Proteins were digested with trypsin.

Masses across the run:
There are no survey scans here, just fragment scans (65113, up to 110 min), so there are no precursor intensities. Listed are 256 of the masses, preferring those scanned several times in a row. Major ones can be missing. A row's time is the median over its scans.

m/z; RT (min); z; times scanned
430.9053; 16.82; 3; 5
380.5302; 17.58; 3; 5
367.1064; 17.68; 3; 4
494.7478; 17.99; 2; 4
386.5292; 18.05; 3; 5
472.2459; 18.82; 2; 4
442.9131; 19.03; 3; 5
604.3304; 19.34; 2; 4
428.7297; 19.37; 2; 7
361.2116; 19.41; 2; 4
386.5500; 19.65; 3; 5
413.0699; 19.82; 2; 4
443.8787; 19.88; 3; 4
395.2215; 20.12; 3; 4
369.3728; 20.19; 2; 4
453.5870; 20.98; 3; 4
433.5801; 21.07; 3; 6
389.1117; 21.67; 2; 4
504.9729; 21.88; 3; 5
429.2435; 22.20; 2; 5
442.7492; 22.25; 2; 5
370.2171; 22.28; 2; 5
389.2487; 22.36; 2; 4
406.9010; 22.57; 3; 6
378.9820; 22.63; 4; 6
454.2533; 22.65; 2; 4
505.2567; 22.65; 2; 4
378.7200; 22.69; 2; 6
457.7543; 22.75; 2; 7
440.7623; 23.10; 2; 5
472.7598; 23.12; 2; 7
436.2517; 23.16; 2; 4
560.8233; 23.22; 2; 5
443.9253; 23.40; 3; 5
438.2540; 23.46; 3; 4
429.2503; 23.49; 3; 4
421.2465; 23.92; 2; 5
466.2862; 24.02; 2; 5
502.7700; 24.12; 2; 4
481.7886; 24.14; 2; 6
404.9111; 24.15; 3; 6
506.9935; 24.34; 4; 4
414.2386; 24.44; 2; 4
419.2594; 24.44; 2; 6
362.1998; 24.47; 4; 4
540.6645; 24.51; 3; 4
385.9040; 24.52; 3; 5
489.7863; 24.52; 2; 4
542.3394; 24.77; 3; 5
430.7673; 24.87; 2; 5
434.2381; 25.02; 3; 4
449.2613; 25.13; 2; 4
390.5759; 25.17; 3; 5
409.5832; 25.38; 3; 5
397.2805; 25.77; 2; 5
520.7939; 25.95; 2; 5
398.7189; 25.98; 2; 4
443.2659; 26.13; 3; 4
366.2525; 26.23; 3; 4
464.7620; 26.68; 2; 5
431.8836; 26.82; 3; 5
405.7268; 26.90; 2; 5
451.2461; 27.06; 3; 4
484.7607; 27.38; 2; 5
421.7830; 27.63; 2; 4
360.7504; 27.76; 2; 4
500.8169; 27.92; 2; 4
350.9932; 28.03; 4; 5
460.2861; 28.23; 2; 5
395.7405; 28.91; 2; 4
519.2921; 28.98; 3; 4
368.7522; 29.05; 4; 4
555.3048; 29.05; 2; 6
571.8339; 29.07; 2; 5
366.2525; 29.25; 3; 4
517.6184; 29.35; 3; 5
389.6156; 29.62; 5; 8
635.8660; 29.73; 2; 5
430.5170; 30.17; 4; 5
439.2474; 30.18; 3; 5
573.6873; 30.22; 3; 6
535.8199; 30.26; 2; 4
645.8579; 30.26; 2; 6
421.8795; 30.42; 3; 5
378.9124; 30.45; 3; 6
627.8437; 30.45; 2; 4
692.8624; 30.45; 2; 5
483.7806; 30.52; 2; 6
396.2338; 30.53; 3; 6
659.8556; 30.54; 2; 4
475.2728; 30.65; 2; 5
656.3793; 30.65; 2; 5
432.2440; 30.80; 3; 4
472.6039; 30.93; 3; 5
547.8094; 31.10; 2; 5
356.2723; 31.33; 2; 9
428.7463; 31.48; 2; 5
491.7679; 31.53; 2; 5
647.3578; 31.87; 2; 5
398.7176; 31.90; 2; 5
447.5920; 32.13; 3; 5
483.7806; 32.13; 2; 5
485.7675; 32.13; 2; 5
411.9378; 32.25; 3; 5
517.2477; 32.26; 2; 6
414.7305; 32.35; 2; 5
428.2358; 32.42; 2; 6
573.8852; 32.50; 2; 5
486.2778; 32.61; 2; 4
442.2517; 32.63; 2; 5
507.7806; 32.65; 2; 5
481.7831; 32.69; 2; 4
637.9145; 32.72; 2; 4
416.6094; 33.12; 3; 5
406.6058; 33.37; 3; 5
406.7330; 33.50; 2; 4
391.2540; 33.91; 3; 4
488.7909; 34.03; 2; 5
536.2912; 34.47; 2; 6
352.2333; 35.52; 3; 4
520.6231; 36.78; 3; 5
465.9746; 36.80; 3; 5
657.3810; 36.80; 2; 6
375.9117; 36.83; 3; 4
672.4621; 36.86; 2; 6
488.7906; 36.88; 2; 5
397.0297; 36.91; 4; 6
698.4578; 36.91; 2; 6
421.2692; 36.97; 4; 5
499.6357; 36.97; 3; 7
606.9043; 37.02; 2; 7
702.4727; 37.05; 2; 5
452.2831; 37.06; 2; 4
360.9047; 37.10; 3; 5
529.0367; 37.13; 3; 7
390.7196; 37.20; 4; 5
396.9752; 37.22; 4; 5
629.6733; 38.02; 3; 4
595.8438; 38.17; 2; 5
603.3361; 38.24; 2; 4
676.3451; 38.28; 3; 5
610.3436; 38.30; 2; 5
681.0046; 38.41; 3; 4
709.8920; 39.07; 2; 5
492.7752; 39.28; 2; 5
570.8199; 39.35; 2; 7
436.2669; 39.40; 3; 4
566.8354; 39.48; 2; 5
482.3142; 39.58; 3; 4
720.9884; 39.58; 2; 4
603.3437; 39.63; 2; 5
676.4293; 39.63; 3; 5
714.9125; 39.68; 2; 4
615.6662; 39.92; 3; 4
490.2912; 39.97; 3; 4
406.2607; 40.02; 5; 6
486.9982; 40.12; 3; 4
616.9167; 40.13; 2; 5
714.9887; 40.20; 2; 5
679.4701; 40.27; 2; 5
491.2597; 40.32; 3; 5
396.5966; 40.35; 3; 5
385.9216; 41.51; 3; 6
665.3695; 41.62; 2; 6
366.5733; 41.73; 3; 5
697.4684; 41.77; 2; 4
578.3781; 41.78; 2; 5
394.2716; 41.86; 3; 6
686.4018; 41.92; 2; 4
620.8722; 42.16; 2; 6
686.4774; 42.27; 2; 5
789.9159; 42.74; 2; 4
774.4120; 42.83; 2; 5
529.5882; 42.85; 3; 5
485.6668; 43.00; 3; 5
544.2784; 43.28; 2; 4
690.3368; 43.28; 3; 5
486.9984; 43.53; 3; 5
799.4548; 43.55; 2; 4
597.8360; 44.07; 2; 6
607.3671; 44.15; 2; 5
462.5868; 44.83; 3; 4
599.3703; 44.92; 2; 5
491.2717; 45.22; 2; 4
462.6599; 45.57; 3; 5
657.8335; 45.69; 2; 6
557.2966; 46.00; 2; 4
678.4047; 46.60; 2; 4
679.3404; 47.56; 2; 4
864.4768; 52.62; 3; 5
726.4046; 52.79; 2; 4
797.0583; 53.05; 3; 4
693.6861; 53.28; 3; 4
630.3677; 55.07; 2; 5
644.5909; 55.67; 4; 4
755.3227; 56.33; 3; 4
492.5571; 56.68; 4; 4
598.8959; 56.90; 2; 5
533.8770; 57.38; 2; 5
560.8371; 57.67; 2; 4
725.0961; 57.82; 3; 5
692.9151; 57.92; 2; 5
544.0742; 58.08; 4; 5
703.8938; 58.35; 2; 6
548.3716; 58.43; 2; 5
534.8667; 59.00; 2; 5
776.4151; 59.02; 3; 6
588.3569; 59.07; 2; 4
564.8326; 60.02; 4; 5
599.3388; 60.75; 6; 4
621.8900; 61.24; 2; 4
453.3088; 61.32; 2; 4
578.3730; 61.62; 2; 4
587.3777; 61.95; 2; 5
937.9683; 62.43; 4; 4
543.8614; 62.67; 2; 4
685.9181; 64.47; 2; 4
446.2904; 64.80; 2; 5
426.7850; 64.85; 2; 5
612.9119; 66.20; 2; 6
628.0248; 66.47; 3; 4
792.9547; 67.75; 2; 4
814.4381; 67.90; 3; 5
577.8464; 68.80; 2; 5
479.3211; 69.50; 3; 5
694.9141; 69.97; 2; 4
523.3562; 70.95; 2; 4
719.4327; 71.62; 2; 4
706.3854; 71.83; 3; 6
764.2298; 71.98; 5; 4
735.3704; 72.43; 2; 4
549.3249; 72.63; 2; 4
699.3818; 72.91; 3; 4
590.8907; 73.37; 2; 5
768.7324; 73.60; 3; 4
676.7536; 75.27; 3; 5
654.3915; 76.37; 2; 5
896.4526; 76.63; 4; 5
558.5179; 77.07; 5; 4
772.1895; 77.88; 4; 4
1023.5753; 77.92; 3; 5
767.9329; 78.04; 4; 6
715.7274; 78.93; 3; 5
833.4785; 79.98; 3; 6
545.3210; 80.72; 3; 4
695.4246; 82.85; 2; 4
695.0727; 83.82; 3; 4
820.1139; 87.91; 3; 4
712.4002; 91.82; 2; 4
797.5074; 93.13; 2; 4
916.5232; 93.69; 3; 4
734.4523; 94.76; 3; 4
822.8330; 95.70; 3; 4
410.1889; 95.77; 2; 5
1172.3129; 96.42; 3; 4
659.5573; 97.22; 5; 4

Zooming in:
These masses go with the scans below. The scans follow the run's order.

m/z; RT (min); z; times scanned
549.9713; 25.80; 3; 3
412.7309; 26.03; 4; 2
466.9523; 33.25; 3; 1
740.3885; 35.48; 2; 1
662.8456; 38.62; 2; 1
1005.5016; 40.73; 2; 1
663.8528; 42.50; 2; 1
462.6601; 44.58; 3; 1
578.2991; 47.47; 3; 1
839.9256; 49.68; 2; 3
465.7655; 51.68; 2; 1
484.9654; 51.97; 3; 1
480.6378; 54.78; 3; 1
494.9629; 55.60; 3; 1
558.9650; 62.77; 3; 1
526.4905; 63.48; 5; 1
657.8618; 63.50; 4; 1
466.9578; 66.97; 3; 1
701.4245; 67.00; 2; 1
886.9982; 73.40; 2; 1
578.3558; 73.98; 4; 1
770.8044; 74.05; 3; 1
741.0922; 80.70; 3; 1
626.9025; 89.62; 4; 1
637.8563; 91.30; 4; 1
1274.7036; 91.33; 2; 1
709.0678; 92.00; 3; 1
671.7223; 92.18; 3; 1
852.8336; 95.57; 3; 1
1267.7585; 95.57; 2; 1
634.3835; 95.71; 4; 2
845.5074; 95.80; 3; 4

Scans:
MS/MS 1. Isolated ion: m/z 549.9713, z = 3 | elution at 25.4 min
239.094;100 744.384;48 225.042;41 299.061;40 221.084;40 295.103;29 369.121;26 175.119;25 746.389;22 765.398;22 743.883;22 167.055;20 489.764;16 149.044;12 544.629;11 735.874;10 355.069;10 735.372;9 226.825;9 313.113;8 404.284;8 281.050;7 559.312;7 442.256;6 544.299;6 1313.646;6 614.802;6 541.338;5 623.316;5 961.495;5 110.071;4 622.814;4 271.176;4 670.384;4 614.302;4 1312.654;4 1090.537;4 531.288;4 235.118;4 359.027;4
Peptide: [TMTpro]-VHEGRPHIQDR
Confidence in the match: 0.99
Fragment matches: 110.071 is Imm-H, 175.119 is y1+, 271.176 is b2++, 404.284 is b1+, 442.256 is b5++, 489.764 is y8++, 531.288 is y4+, 541.338 is b2+, 544.299 is precursor-NH3+++, 544.629 is precursor-NH3+++ M+1, 559.312 is b7++, 614.302 is y10-NH3++, 614.802 is y10-NH3++ M+1, 622.814 is y10++, 623.316 is y10++ M+1, 670.384 is b3+, 765.398 is y6+, 961.495 is y8-NH3+, 1090.537 is y9-NH3+

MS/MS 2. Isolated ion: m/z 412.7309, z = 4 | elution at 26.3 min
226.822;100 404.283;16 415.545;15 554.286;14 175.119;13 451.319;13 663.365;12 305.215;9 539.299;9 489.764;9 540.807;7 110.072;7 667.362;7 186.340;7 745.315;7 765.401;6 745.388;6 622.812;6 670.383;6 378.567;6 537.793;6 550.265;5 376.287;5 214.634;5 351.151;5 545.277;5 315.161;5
The same neutral mass as scan 1, in a different charge state. The peaks in common include scan 1's b1+, b3+, y1+, y6+, y8++ and y10++.
Peptide: [TMTpro]-VHEGRPHIQDR
Confidence in the match: 0.98
Fragment matches: 110.072 is Imm-H, 175.119 is y1+, 305.215 is whole tag, 376.287 is a1+, 404.283 is b1+, 415.545 is y10+++, 489.764 is y8++, 545.277 is y9-H2O++, 554.286 is y9++, 622.812 is y10++, 670.383 is b3+, 765.401 is y6+

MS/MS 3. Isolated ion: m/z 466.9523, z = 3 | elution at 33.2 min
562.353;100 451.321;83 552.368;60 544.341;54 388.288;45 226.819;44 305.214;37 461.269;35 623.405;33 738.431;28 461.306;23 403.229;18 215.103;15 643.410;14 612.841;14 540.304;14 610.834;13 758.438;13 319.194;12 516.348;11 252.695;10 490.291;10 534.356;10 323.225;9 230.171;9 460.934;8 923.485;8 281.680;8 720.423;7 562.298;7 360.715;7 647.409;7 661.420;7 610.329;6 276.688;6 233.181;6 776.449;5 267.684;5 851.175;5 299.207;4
Peptide: EK[TMTpro]VDATK[TMTpro]
Confidence in the match: 0.99
Fragment matches: 215.103 is int. VD, 267.684 is y2-H2O++, 276.688 is y2++, 281.680 is b2++, 305.214 is whole tag, 360.715 is y4-H2O++, 451.321 is y1+, 534.356 is a2+, 544.341 is b2-H2O+, 552.368 is y2+, 562.353 is b2+, 623.405 is y3+, 643.410 is b3-H2O+, 647.409 is int. K[TMTpro]VD, 661.420 is b3+, 720.423 is y4-H2O+, 738.431 is y4+, 758.438 is b4-H2O+, 776.449 is b4+

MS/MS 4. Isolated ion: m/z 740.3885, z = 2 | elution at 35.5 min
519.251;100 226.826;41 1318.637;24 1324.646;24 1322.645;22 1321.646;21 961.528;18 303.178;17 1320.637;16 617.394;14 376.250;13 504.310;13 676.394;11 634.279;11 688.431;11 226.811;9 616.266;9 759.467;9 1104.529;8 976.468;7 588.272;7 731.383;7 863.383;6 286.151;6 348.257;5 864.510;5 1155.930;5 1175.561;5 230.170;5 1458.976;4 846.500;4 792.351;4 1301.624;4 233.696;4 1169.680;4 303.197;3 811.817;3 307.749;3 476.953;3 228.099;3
Peptide: [TMTpro]-AQLAASN[Deamidated]SEAGR
Confidence in the match: 0.99
Fragment matches: 286.151 is y3-NH3+, 303.178 is y3+, 348.257 is a1+, 376.250 is b1+, 504.310 is b2+, 519.251 is y5+, 616.266 is y6-H2O+, 617.394 is b3+, 634.279 is y6+, 688.431 is b4+, 731.383 is precursor-H2O++, 759.467 is b5+, 792.351 is y8+, 846.500 is b6+, 863.383 is y9+, 961.528 is b7+, 976.468 is y10+, 1104.529 is y11+

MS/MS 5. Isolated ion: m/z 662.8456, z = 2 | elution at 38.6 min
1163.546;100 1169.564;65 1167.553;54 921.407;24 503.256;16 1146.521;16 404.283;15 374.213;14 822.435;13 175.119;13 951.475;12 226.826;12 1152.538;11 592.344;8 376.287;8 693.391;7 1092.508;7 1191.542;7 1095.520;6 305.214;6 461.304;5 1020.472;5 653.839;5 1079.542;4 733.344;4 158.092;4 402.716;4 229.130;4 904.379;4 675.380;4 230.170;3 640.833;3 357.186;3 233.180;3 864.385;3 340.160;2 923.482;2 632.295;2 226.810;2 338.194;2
Peptide: [TMTpro]-VGMTEEQAR
Confidence in the match: 0.99
Fragment matches: 158.092 is y1-NH3+, 175.119 is y1+, 229.130 is y2-NH3+, 305.214 is whole tag, 357.186 is y3-NH3+, 374.213 is y3+, 376.287 is a1+, 404.283 is b1+, 461.304 is b2+, 503.256 is y4+, 592.344 is b3+, 632.295 is y5+, 653.839 is precursor-H2O++, 675.380 is b4-H2O+, 693.391 is b4+, 733.344 is y6+, 822.435 is b5+, 864.385 is y7+, 904.379 is y8-NH3+, 921.407 is y8+, 923.482 is a6+, 951.475 is b6+, 1079.542 is b7+

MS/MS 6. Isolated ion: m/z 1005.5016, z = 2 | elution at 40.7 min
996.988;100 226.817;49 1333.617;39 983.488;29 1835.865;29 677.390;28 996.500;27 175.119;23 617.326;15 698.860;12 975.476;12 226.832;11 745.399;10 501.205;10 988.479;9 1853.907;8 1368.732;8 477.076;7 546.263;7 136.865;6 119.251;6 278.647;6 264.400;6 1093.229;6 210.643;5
Peptide: unknown

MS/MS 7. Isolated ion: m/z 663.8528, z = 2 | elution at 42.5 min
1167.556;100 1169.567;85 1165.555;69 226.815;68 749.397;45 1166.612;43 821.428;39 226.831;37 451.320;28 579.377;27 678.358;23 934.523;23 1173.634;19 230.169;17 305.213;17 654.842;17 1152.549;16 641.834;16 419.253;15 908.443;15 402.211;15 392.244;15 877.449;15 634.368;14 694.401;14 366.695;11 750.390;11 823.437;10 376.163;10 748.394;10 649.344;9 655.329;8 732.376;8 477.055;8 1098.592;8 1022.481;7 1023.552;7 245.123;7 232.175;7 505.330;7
Peptide: [TMTpro]-NTETAIMSR
Confidence in the match: 0.99
Fragment matches: 245.123 is y2-NH3+, 305.213 is whole tag, 376.163 is y3-NH3+, 419.253 is b1+, 649.344 is b3+, 654.842 is precursor-H2O++, 655.329 is precursor-NH3++, 678.358 is y6+, 732.376 is b4-H2O+, 750.390 is b4+, 821.428 is b5+, 908.443 is y8+, 934.523 is b6+

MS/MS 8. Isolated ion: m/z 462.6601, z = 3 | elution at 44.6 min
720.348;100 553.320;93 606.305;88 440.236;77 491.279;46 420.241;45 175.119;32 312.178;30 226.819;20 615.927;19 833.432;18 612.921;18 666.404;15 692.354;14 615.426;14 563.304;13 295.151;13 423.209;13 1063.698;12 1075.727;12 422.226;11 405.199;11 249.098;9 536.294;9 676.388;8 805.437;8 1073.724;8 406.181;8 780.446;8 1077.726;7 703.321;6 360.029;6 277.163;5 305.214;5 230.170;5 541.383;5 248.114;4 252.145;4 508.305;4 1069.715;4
Peptide: not identified
Seems to contain ions of: [TMTpro]-DADNLLQHR (3+, m/z 462.59): 175.119 is y1+, 312.178 is y2+, 440.236 is y3+, 491.279 is b2+, 553.320 is y4+, 606.305 is b3+, 666.404 is y5+, 720.348 is b4+, 780.446 is y6+, 833.432 is b5+

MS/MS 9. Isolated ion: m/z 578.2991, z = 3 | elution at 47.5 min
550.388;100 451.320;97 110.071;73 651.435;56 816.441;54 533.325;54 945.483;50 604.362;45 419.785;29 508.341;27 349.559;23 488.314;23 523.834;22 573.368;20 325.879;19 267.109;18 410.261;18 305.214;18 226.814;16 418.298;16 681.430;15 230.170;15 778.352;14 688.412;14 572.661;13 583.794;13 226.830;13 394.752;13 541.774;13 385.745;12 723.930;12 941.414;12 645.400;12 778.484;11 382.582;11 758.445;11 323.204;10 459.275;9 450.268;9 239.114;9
Peptide: [TMTpro]-DGEDGYFHGK[TMTpro]
Confidence in the match: 0.98
Fragment matches: 110.071 is Imm-H, 305.214 is whole tag, 323.204 is y3++, 451.320 is y1+, 508.341 is y2+, 645.400 is y3+, 778.352 is b5+, 941.414 is b6+
Likely co-fragmented peptide: [TMTpro]-IDAPDEHTVK[TMTpro] (3+, m/z 578.33): 533.325 is b2+, 550.388 is y2+, 604.362 is b3+, 651.435 is y3+, 816.441 is b5+, 945.483 is b6+

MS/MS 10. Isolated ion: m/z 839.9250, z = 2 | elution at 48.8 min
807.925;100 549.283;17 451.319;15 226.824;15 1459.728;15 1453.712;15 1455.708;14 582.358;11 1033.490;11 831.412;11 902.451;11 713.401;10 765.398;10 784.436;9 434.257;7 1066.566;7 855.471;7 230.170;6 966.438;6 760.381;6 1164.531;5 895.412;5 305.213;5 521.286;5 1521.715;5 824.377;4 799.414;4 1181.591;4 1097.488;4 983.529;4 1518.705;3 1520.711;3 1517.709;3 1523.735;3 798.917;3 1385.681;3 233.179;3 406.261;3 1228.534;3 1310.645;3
Peptide: [TMTpro]-EDM[Oxidation]QAAMMK[TMTpro]
Confidence in the match: 0.99
Fragment matches: 305.213 is whole tag, 406.261 is a1+, 434.257 is b1+, 451.319 is y1+, 521.286 is a2+, 549.283 is b2+, 582.358 is y2+, 713.401 is y3+, 760.381 is b4-CH4SO+, 784.436 is y4+, 807.925 is precursor-CH4SO++, 824.377 is b4+, 831.412 is precursor-NH3++, 855.471 is y5+, 895.412 is b5+, 902.451 is b6-CH4SO+, 983.529 is y6+, 1033.490 is b7-CH4SO+, 1066.566 is y7-CH4SO+, 1097.488 is b7+, 1164.531 is b8-CH4SO+, 1181.591 is y8-CH4SO+, 1228.534 is b8+

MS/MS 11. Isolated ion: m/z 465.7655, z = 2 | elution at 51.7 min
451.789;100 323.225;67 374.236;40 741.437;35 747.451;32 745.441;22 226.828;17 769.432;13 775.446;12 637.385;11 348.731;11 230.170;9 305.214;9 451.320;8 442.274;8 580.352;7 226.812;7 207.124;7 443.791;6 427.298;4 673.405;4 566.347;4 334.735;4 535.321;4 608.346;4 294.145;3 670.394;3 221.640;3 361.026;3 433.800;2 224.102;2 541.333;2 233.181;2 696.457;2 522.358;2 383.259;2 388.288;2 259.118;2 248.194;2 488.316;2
Peptide: no peptide assigned

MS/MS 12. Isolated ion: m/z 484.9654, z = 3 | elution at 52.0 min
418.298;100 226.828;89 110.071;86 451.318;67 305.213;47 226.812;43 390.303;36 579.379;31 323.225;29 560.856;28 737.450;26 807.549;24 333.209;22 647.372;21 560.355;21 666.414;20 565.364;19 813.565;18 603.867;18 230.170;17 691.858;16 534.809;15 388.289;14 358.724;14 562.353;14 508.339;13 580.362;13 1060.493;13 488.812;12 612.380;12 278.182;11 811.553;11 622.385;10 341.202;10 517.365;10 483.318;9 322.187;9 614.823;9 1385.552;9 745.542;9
Peptide: [TMTpro]-IFTAHQK[TMTpro]
Confidence in the match: 0.99
Fragment matches: 110.071 is Imm-H, 305.213 is whole tag, 358.724 is y3++, 390.303 is a1+, 418.298 is b1+, 451.318 is y1+, 562.353 is y2-NH3+, 565.364 is b2+, 579.379 is y2+, 666.414 is b3+, 737.450 is b4+

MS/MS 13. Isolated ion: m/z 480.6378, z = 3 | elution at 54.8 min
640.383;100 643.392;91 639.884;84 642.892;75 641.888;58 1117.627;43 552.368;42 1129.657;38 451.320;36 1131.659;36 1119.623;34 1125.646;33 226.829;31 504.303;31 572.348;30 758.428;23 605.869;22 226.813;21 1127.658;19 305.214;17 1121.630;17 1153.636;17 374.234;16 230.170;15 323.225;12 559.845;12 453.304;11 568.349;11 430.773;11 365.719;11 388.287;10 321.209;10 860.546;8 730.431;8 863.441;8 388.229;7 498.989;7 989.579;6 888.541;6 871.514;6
Peptide: [TMTpro]-RAGWLTK[TMTpro]
Confidence in the match: 0.60
Other contenders: something else 0.40
Fragment matches: 305.214 is whole tag, 388.229 is b4++, 451.320 is y1+, 552.368 is y2+, 572.348 is b3-NH3+, 758.428 is b4-NH3+, 860.546 is a5+, 871.514 is b5-NH3+, 888.541 is b5+, 989.579 is b6+

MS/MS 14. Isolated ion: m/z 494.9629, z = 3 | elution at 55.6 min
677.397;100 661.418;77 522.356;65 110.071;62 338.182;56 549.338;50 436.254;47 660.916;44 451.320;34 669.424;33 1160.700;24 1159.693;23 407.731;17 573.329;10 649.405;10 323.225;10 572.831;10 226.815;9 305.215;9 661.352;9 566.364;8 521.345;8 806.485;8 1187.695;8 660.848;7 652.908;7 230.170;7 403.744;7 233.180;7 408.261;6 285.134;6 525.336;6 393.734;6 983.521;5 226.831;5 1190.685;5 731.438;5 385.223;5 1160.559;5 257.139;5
Peptide: [TMTpro]-MIQHFAK[TMTpro]
Confidence in the match: 0.99
Fragment matches: 110.071 is Imm-H, 257.139 is int. HF-CO, 285.134 is int. HF, 305.215 is whole tag, 403.744 is y4++, 407.731 is b4++, 408.261 is a1+, 436.254 is b1+, 451.320 is y1+, 521.345 is a2+, 522.356 is y2+, 549.338 is b2+, 649.405 is a3+, 669.424 is y3+, 677.397 is b3+, 806.485 is y4+

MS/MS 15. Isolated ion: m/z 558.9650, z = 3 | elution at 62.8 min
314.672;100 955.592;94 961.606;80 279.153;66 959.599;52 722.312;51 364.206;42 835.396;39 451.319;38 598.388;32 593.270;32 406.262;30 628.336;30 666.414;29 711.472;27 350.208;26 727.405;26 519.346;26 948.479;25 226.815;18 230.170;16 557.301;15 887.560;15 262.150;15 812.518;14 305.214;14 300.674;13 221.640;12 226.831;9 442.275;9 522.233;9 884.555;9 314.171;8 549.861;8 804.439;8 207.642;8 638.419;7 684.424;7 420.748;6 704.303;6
Peptide: [TMTpro]-HDAVLIEAMESR
Confidence in the match: 0.99
Fragment matches: 221.640 is b1++, 262.150 is y2+, 279.153 is b2++, 305.214 is whole tag, 314.171 is int. IEA, 314.672 is b3++, 364.206 is b4++, 420.748 is b5++, 442.275 is b1+, 522.233 is y4+, 557.301 is b2+, 593.270 is y5+, 628.336 is b3+, 704.303 is y6-H2O+, 722.312 is y6+, 727.405 is b4+, 835.396 is y7+, 948.479 is y8+

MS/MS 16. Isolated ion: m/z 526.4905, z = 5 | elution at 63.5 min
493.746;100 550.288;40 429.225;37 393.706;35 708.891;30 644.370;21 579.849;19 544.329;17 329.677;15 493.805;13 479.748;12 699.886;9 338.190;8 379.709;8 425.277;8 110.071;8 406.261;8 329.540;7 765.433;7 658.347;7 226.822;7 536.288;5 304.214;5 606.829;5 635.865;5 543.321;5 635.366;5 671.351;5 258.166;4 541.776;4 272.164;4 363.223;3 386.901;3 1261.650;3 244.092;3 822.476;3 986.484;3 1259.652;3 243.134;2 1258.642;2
Peptide: [TMTpro]-THDQAELIEEATHLEK[TMTpro]R
Confidence in the match: 0.99
Fragment matches: 110.071 is Imm-H, 243.134 is int. EL, 244.092 is int. DQ, 272.164 is b2++, 304.214 is y2++, 329.540 is y5+++, 329.677 is b3++, 363.223 is y6+++, 386.901 is y7+++, 393.706 is b4++, 406.261 is b1+, 425.277 is y4++, 429.225 is b5++, 493.746 is b6++, 493.805 is y5++, 541.776 is b7-NH3++, 543.321 is b2+, 544.329 is y6++, 550.288 is b7++, 579.849 is y7++, 606.829 is b8++, 635.366 is y8-H2O++, 635.865 is y8-H2O++ M+1, 644.370 is y8++, 658.347 is b3+, 671.351 is b9++, 699.886 is y9-H2O++, 708.891 is y9++, 765.433 is y10++, 986.484 is b6+

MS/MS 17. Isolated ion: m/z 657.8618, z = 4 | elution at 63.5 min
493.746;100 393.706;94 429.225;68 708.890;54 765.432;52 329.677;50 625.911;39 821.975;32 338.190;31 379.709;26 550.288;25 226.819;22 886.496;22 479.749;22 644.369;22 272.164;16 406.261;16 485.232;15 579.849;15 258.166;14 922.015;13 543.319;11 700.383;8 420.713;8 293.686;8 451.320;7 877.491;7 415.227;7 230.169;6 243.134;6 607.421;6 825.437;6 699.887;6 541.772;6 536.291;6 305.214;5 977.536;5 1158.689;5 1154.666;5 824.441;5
Same neutral mass as scan 16, in a different charge state and at about the same time. Recurring here: scan 16's b4++, b5++, b6++, b7++, y7++, y8++, y9++ and y10++.
Peptide: [TMTpro]-THDQAELIEEATHLEK[TMTpro]R
Confidence in the match: 0.99
Fragment matches: 243.134 is int. EL, 272.164 is b2++, 305.214 is whole tag, 329.677 is b3++, 393.706 is b4++, 406.261 is b1+, 420.713 is b5-NH3++, 429.225 is b5++, 485.232 is b6-NH3++, 493.746 is b6++, 541.772 is b7-NH3++, 543.319 is b2+, 550.288 is b7++, 579.849 is y7++, 607.421 is y2+, 644.369 is y8++, 699.887 is y9-H2O++, 700.383 is y9-NH3++, 708.890 is y9++, 765.432 is y10++, 821.975 is y11++, 877.491 is y12-H2O++, 886.496 is y12++, 922.015 is y13++, 977.536 is y14-NH3++, 1158.689 is y7+

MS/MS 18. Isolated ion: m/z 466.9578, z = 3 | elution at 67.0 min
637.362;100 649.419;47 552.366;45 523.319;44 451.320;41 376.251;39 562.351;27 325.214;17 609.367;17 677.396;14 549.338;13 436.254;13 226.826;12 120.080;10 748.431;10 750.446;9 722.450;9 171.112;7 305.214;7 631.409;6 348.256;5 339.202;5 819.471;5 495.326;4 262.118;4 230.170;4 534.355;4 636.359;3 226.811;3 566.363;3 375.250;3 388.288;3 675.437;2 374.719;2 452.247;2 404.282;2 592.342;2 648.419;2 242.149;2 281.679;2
Peptide: [TMTpro]-AFNLPTK[TMTpro]
Confidence in the match: 0.98
Fragment matches: 120.080 is Imm-F, 262.118 is int. FN, 305.214 is whole tag, 325.214 is y3++, 348.256 is a1+, 376.251 is b1+, 451.320 is y1+, 495.326 is a2+, 523.319 is b2+, 534.355 is y2-H2O+, 552.366 is y2+, 609.367 is a3+, 631.409 is y3-H2O+, 637.362 is b3+, 649.419 is y3+, 722.450 is a4+, 750.446 is b4+

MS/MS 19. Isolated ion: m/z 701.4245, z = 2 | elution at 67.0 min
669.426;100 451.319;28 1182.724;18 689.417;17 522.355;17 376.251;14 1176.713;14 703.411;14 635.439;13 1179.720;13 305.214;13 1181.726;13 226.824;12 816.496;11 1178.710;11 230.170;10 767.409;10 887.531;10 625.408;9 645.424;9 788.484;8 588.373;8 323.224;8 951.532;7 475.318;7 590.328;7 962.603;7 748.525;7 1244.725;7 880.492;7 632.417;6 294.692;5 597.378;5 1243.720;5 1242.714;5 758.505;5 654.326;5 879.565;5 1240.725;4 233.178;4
Peptide: [TMTpro]-AM[Oxidation]MLLAK[TMTpro]
Confidence in the match: 0.95
Other contenders: [TMTpro]-AMM[Oxidation]LLAK[TMTpro] 0.05
Positional isomers that this scan does not fully resolve.
Fragment matches under the best match: 305.214 is whole tag, 376.251 is b1+, 451.319 is y1+, 522.355 is y2+, 590.328 is b3-CH4SO+, 635.439 is y3+, 654.326 is b3+, 669.426 is precursor-CH4SO++, 703.411 is b4-CH4SO+, 748.525 is y4+, 767.409 is b4+, 816.496 is b5-CH4SO+, 879.565 is y5+, 880.492 is b5+, 887.531 is b6-CH4SO+, 951.532 is b6+, 962.603 is y6-CH4SO+

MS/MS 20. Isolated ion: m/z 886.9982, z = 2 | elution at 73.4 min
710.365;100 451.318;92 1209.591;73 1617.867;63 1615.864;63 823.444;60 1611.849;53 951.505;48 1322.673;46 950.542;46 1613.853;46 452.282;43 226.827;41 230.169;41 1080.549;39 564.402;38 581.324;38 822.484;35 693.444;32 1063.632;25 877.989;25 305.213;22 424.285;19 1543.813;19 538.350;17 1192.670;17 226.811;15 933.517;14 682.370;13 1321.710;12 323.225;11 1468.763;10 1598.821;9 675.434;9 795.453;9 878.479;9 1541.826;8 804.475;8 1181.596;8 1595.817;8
Peptide: [TMTpro]-FEEIQEEIK[TMTpro]
Confidence in the match: 0.99
Fragment matches: 305.213 is whole tag, 424.285 is a1+, 451.318 is y1+, 452.282 is b1+, 564.402 is y2+, 581.324 is b2+, 675.434 is y3-H2O+, 682.370 is a3+, 693.444 is y3+, 710.365 is b3+, 795.453 is a4+, 804.475 is y4-H2O+, 822.484 is y4+, 823.444 is b4+, 877.989 is precursor-H2O++, 878.479 is precursor-NH3++, 950.542 is y5+, 951.505 is b5+, 1063.632 is y6+, 1080.549 is b6+, 1181.596 is a7+, 1192.670 is y7+, 1209.591 is b7+, 1321.710 is y8+, 1322.673 is b8+

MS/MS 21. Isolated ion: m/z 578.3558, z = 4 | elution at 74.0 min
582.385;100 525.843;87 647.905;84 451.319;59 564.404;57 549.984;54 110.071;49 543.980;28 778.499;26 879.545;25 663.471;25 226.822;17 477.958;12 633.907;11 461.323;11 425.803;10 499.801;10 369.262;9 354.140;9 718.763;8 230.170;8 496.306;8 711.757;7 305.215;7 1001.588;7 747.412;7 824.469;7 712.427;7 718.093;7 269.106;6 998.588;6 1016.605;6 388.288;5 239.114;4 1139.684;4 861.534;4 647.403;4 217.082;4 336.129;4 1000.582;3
Peptide: [TMTpro]-K[TMTpro]IAEIMHTDVLK[TMTpro]
Confidence in the match: 0.99
Fragment matches: 110.071 is Imm-H, 217.082 is int. TD, 239.114 is int. HT, 269.106 is int. MH, 305.215 is whole tag, 336.129 is int. HTD-H2O, 354.140 is int. HTD, 369.262 is b1++, 425.803 is b2++, 451.319 is y1+, 461.323 is b3++, 477.958 is b7+++, 499.801 is y6-H2O++, 525.843 is b4++, 549.984 is b9+++, 564.404 is y2+, 582.385 is b5++, 647.905 is b6++, 663.471 is y3+, 778.499 is y4+, 824.469 is b9++, 861.534 is y5-H2O+, 879.545 is y5+, 998.588 is y6-H2O+, 1016.605 is y6+

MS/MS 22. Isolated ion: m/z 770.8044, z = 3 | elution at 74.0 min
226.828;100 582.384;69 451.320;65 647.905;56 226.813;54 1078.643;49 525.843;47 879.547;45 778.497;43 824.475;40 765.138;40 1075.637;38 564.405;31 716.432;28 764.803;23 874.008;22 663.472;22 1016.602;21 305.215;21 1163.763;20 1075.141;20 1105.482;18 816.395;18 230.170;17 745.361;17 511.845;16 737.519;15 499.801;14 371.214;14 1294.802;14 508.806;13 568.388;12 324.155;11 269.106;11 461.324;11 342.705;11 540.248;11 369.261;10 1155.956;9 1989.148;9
Same neutral mass as scan 21, in a different charge state and at about the same time. The peaks in common include scan 21's b6++, b9++, y1+, y2+, y3+, y4+, y5+ and y6+.
Peptide: [TMTpro]-K[TMTpro]IAEIMHTDVLK[TMTpro]
Confidence in the match: 0.99
Fragment matches: 269.106 is int. MH, 305.215 is whole tag, 369.261 is b1++, 451.320 is y1+, 461.324 is b3++, 499.801 is y6-H2O++, 508.806 is y6++, 525.843 is b4++, 564.405 is y2+, 582.384 is b5++, 647.905 is b6++, 663.472 is y3+, 716.432 is b7++, 737.519 is b1+, 764.803 is precursor-H2O+++, 765.138 is precursor-H2O+++ M+1, 778.497 is y4+, 824.475 is b9++, 874.008 is b10++, 879.547 is y5+, 1016.602 is y6+, 1163.763 is b5+, 1294.802 is b6+

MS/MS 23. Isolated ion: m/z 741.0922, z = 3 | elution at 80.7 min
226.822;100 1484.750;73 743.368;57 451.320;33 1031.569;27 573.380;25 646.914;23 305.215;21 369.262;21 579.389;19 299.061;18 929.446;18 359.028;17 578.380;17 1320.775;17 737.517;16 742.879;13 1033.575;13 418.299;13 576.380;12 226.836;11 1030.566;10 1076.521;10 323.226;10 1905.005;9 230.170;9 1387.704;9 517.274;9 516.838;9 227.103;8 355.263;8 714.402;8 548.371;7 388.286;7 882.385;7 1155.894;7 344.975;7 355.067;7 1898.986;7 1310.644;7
Peptide: [TMTpro]-K[TMTpro]PPTLFWPEINDR
Confidence in the match: 0.99
Fragment matches: 305.215 is whole tag, 369.262 is b1++, 516.838 is b4++, 517.274 is y4+, 573.380 is b5++, 646.914 is b6++, 737.517 is b1+, 742.879 is y12++, 743.368 is y6+, 929.446 is y7+, 1076.521 is y8+, 1387.704 is y11+, 1484.750 is y12+

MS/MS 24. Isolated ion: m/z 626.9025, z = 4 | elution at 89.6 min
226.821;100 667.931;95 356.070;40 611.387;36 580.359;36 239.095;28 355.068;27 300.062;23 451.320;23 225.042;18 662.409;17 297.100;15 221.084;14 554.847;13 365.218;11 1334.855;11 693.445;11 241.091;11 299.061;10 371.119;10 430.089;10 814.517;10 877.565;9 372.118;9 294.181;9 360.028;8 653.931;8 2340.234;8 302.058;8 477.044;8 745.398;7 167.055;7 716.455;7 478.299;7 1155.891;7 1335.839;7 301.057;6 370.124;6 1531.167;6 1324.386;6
Peptide: [TMTpro]-EIK[TMTpro]ELLPPVALLEK[TMTpro]
Confidence in the match: 0.99
Fragment matches: 294.181 is int. PPV, 365.218 is int. PPVA, 451.320 is y1+, 478.299 is int. PPVAL, 554.847 is b4++, 580.359 is y2+, 611.387 is b5++, 667.931 is b6++, 693.445 is y3+, 716.455 is b7++, 814.517 is b9++, 877.565 is y5+, 1334.855 is b6+

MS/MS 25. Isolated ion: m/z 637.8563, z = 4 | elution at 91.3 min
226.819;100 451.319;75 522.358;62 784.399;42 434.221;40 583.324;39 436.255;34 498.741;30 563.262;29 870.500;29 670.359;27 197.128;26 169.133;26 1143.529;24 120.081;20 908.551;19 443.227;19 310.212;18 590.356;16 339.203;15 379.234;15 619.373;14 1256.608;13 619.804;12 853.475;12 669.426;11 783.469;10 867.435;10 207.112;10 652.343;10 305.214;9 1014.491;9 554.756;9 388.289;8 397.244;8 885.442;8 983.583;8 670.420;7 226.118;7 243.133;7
Peptide: [TMTpro]-MFSNTEELLPVISFNAK[TMTpro]
Confidence in the match: 0.99
Fragment matches: 120.081 is Imm-F, 169.133 is int. PV-CO, 197.128 is int. PV, 243.133 is int. EL, 305.214 is whole tag, 310.212 is int. LPV, 397.244 is int. PVIS, 436.255 is b1+, 451.319 is y1+, 522.358 is y2+, 583.324 is b2+, 590.356 is y8++, 619.373 is y3-NH3+, 652.343 is b3-H2O+, 670.359 is b3+, 783.469 is y4+, 784.399 is b4+, 853.475 is y5-NH3+, 867.435 is b5-H2O+, 870.500 is y5+, 885.442 is b5+, 983.583 is y6+, 1014.491 is b6+, 1143.529 is b7+, 1256.608 is b8+

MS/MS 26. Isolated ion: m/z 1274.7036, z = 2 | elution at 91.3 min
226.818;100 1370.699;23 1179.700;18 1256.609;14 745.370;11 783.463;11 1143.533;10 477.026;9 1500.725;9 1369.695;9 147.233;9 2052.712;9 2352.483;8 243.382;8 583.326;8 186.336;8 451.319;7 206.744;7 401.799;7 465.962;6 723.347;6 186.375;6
The same neutral mass as scan 25, in a different charge state and at about the same time. Recurring here: that scan's b2+, b7+, b8+, y1+ and y4+.
Peptide: [TMTpro]-MFSNTEELLPVISFNAK[TMTpro]
Confidence in the match: 0.90
Fragment matches: 451.319 is y1+, 583.326 is b2+, 783.463 is y4+, 1143.533 is b7+, 1179.700 is y8+, 1256.609 is b8+, 1369.695 is b9+

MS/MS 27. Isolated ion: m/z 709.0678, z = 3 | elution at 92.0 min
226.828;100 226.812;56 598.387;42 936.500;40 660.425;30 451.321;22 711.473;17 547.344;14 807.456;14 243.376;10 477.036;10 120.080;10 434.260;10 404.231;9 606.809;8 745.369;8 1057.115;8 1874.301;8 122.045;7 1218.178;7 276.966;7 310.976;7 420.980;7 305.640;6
Peptide: [TMTpro]-EILM[Oxidation]EPSFFLFK[TMTpro]
Confidence in the match: 0.99
Fragment matches: 120.080 is Imm-F, 434.260 is b1+, 451.321 is y1+, 547.344 is b2+, 598.387 is y2+, 660.425 is b3+, 711.473 is y3+, 807.456 is b4+, 936.500 is b5+

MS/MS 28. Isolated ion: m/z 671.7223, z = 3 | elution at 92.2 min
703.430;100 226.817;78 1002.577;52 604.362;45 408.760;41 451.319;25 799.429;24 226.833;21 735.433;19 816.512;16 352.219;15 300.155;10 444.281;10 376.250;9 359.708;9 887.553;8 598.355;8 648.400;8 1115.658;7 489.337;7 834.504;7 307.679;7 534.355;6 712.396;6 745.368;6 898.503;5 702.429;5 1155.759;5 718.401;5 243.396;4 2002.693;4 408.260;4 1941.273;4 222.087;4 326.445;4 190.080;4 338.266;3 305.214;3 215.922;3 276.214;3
Peptide: [TMTpro]-ALDVLADLVSNM[Oxidation]K[TMTpro]
Confidence in the match: 0.99
Fragment matches: 300.155 is int. LAD, 305.214 is whole tag, 376.250 is b1+, 451.319 is y1+, 489.337 is b2+, 534.355 is y2-CH4SO+, 598.355 is y2+, 604.362 is b3+, 648.400 is y3-CH4SO+, 703.430 is b4+, 712.396 is y3+, 735.433 is y4-CH4SO+, 799.429 is y4+, 816.512 is b5+, 834.504 is y5-CH4SO+, 887.553 is b6+, 898.503 is y5+, 1002.577 is b7+, 1115.658 is b8+

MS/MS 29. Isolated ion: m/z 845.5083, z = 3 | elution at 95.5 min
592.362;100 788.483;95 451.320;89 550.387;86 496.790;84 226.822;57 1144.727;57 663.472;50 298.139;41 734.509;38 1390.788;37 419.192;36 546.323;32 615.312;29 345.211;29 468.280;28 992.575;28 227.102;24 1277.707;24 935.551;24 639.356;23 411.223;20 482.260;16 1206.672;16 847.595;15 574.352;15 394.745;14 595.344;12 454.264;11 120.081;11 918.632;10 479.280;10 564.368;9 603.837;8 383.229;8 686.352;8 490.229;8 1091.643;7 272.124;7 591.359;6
Peptide: [TMTpro]-TSVPVFGVDALPEALALVK[TMTpro]
Confidence in the match: 0.70
Other contenders: [TMTpro]-SSIPVFGVDALPEALALVK[TMTpro] 0.20
More than one sequence is compatible with the scan.
Fragment matches under the best match: 120.081 is Imm-F, 227.102 is int. PE, 272.124 is int. GVD, 298.139 is int. PEA, 383.229 is int. SVPV, 411.223 is int. ALPE, 419.192 is int. FGVD, 451.320 is y1+, 482.260 is int. PEALA, 550.387 is y2+, 564.368 is a3+, 574.352 is b3-H2O+, 592.362 is b3+, 595.344 is int. PEALAL, 615.312 is int. PVFGVD, 663.472 is y3+, 734.509 is y4+, 788.483 is b5+, 847.595 is y5+, 918.632 is y6+, 935.551 is b6+, 992.575 is b7+, 1091.643 is b8+, 1144.727 is y8+, 1206.672 is b9+, 1277.707 is b10+, 1390.788 is b11+

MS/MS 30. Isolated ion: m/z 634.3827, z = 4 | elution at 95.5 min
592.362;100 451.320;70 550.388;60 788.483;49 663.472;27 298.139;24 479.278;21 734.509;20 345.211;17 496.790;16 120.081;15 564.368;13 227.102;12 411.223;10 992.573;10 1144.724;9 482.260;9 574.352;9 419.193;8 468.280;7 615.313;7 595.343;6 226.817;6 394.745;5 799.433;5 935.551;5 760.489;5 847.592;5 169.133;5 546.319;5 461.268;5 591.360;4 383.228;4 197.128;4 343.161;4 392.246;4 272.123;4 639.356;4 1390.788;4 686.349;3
Peptide: [TMTpro]-SSIPVFGVDALPEALALVK[TMTpro]
Confidence in the match: 0.99
Fragment matches: 120.081 is Imm-F, 169.133 is int. PV-CO, 197.128 is int. PV, 227.102 is int. PE, 272.123 is int. GVD, 298.139 is int. PEA, 343.161 is int. GVDA, 392.246 is b1+, 411.223 is int. ALPE, 419.193 is int. FGVD, 451.320 is y1+, 461.268 is b2-H2O+, 479.278 is b2+, 482.260 is int. PEALA, 550.388 is y2+, 564.368 is a3+, 574.352 is b3-H2O+, 592.362 is b3+, 595.343 is int. PEALAL, 615.313 is int. PVFGVD, 663.472 is y3+, 734.509 is y4+, 760.489 is a5+, 788.483 is b5+, 847.592 is y5+, 935.551 is b6+, 992.573 is b7+, 1144.724 is y8+, 1390.788 is b11+

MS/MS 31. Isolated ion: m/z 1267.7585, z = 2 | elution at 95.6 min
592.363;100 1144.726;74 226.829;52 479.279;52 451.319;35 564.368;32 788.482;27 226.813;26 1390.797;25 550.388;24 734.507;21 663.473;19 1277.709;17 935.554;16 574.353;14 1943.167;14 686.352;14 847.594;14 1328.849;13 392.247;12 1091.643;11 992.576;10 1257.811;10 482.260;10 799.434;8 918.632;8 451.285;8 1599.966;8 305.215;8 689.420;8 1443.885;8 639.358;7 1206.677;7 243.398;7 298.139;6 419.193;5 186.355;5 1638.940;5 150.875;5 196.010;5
The same neutral mass as scan 30, in a different charge state and at about the same time. The peaks in common include that scan's b7+, b11+, y1+, y2+, y3+, y4+, y5+ and y8+.
Peptide: [TMTpro]-SSIPVFGVDALPEALALVK[TMTpro]
Confidence in the match: 0.99
Fragment matches: 298.139 is int. PEA, 305.215 is whole tag, 392.247 is b1+, 419.193 is int. FGVD, 451.285 is a2+, 451.319 is y1+, 479.279 is b2+, 482.260 is int. PEALA, 550.388 is y2+, 564.368 is a3+, 574.353 is b3-H2O+, 592.363 is b3+, 663.473 is y3+, 689.420 is b4+, 734.507 is y4+, 788.482 is b5+, 847.594 is y5+, 918.632 is y6+, 935.554 is b6+, 992.576 is b7+, 1091.643 is b8+, 1144.726 is y8+, 1206.677 is b9+, 1257.811 is y9+, 1277.709 is b10+, 1328.849 is y10+, 1390.797 is b11+, 1443.885 is y11+, 1599.966 is y13+, 1943.167 is y16+

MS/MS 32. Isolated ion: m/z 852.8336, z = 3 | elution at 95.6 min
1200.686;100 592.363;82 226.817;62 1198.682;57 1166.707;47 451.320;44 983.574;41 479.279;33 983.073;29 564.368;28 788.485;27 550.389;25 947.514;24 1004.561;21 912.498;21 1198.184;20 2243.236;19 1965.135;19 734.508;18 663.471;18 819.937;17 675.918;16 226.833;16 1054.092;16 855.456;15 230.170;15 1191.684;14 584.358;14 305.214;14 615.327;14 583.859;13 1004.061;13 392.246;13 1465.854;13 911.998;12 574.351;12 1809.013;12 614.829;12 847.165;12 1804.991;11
Relative to scan 31, this peptide measures about 21.98 Da heavier. Recurring here: that scan's b1+, b2+, b3+, b5+, y1+, y2+, y3+ and y4+. Shifted by that mass: that scan's y8+ to 1166.707, y11+ to 1465.854, y16+ to 1965.135.
Peptide: [TMTpro]-SSIPVFGVDALPEALALVK[TMTpro] + a sodium ion in place of a proton (+21.982 Da) (site open)
Confidence in the match: 0.90
Fragment matches: 305.214 is whole tag, 392.246 is b1+, 451.320 is y1+, 479.279 is b2+, 550.389 is y2+, 564.368 is a3+, 574.351 is b3-H2O+, 583.859 is y8++, 584.358 is y8++ M+1, 592.363 is b3+, 663.471 is y3+, 675.918 is y10++, 734.508 is y4+, 788.485 is b5+, 847.165 is precursor-NH3+++, 983.073 is y16++, 983.574 is y16++ M+1, 1166.707 is y8+, 1465.854 is y11+, 1804.991 is b15-H2O+, 1965.135 is y16+

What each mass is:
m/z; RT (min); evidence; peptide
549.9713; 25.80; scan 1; [TMTpro]-VHEGRPHIQDR
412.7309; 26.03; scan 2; [TMTpro]-VHEGRPHIQDR
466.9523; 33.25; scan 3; EK[TMTpro]VDATK[TMTpro]
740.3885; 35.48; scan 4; [TMTpro]-AQLAASN[Deamidated]SEAGR
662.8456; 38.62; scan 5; [TMTpro]-VGMTEEQAR
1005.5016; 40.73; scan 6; unknown
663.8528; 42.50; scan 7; [TMTpro]-NTETAIMSR
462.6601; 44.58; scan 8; unknown
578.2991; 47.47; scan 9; [TMTpro]-DGEDGYFHGK[TMTpro]
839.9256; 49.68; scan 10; [TMTpro]-EDM[Oxidation]QAAMMK[TMTpro]
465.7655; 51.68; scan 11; unknown
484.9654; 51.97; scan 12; [TMTpro]-IFTAHQK[TMTpro]
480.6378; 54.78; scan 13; [TMTpro]-RAGWLTK[TMTpro] (uncertain)
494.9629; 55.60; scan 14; [TMTpro]-MIQHFAK[TMTpro]
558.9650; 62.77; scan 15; [TMTpro]-HDAVLIEAMESR
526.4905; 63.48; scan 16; [TMTpro]-THDQAELIEEATHLEK[TMTpro]R
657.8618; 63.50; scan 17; [TMTpro]-THDQAELIEEATHLEK[TMTpro]R
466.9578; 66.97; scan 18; [TMTpro]-AFNLPTK[TMTpro]
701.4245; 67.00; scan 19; [TMTpro]-AM[Oxidation]MLLAK[TMTpro] (site uncertain)
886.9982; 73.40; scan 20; [TMTpro]-FEEIQEEIK[TMTpro]
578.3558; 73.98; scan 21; [TMTpro]-K[TMTpro]IAEIMHTDVLK[TMTpro]
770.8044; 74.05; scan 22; [TMTpro]-K[TMTpro]IAEIMHTDVLK[TMTpro]
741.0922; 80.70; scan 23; [TMTpro]-K[TMTpro]PPTLFWPEINDR
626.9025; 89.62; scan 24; [TMTpro]-EIK[TMTpro]ELLPPVALLEK[TMTpro]
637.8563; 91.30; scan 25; [TMTpro]-MFSNTEELLPVISFNAK[TMTpro]
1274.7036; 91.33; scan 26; [TMTpro]-MFSNTEELLPVISFNAK[TMTpro]
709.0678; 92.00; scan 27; [TMTpro]-EILM[Oxidation]EPSFFLFK[TMTpro]
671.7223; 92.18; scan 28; [TMTpro]-ALDVLADLVSNM[Oxidation]K[TMTpro]
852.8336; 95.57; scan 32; [TMTpro]-SSIPVFGVDALPEALALVK[TMTpro] and a sodium ion in place of a proton (+21.982 Da), position not fixed by the fragments
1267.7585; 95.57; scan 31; [TMTpro]-SSIPVFGVDALPEALALVK[TMTpro]
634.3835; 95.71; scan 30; [TMTpro]-SSIPVFGVDALPEALALVK[TMTpro]
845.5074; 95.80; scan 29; [TMTpro]-TSVPVFGVDALPEALALVK[TMTpro] (uncertain)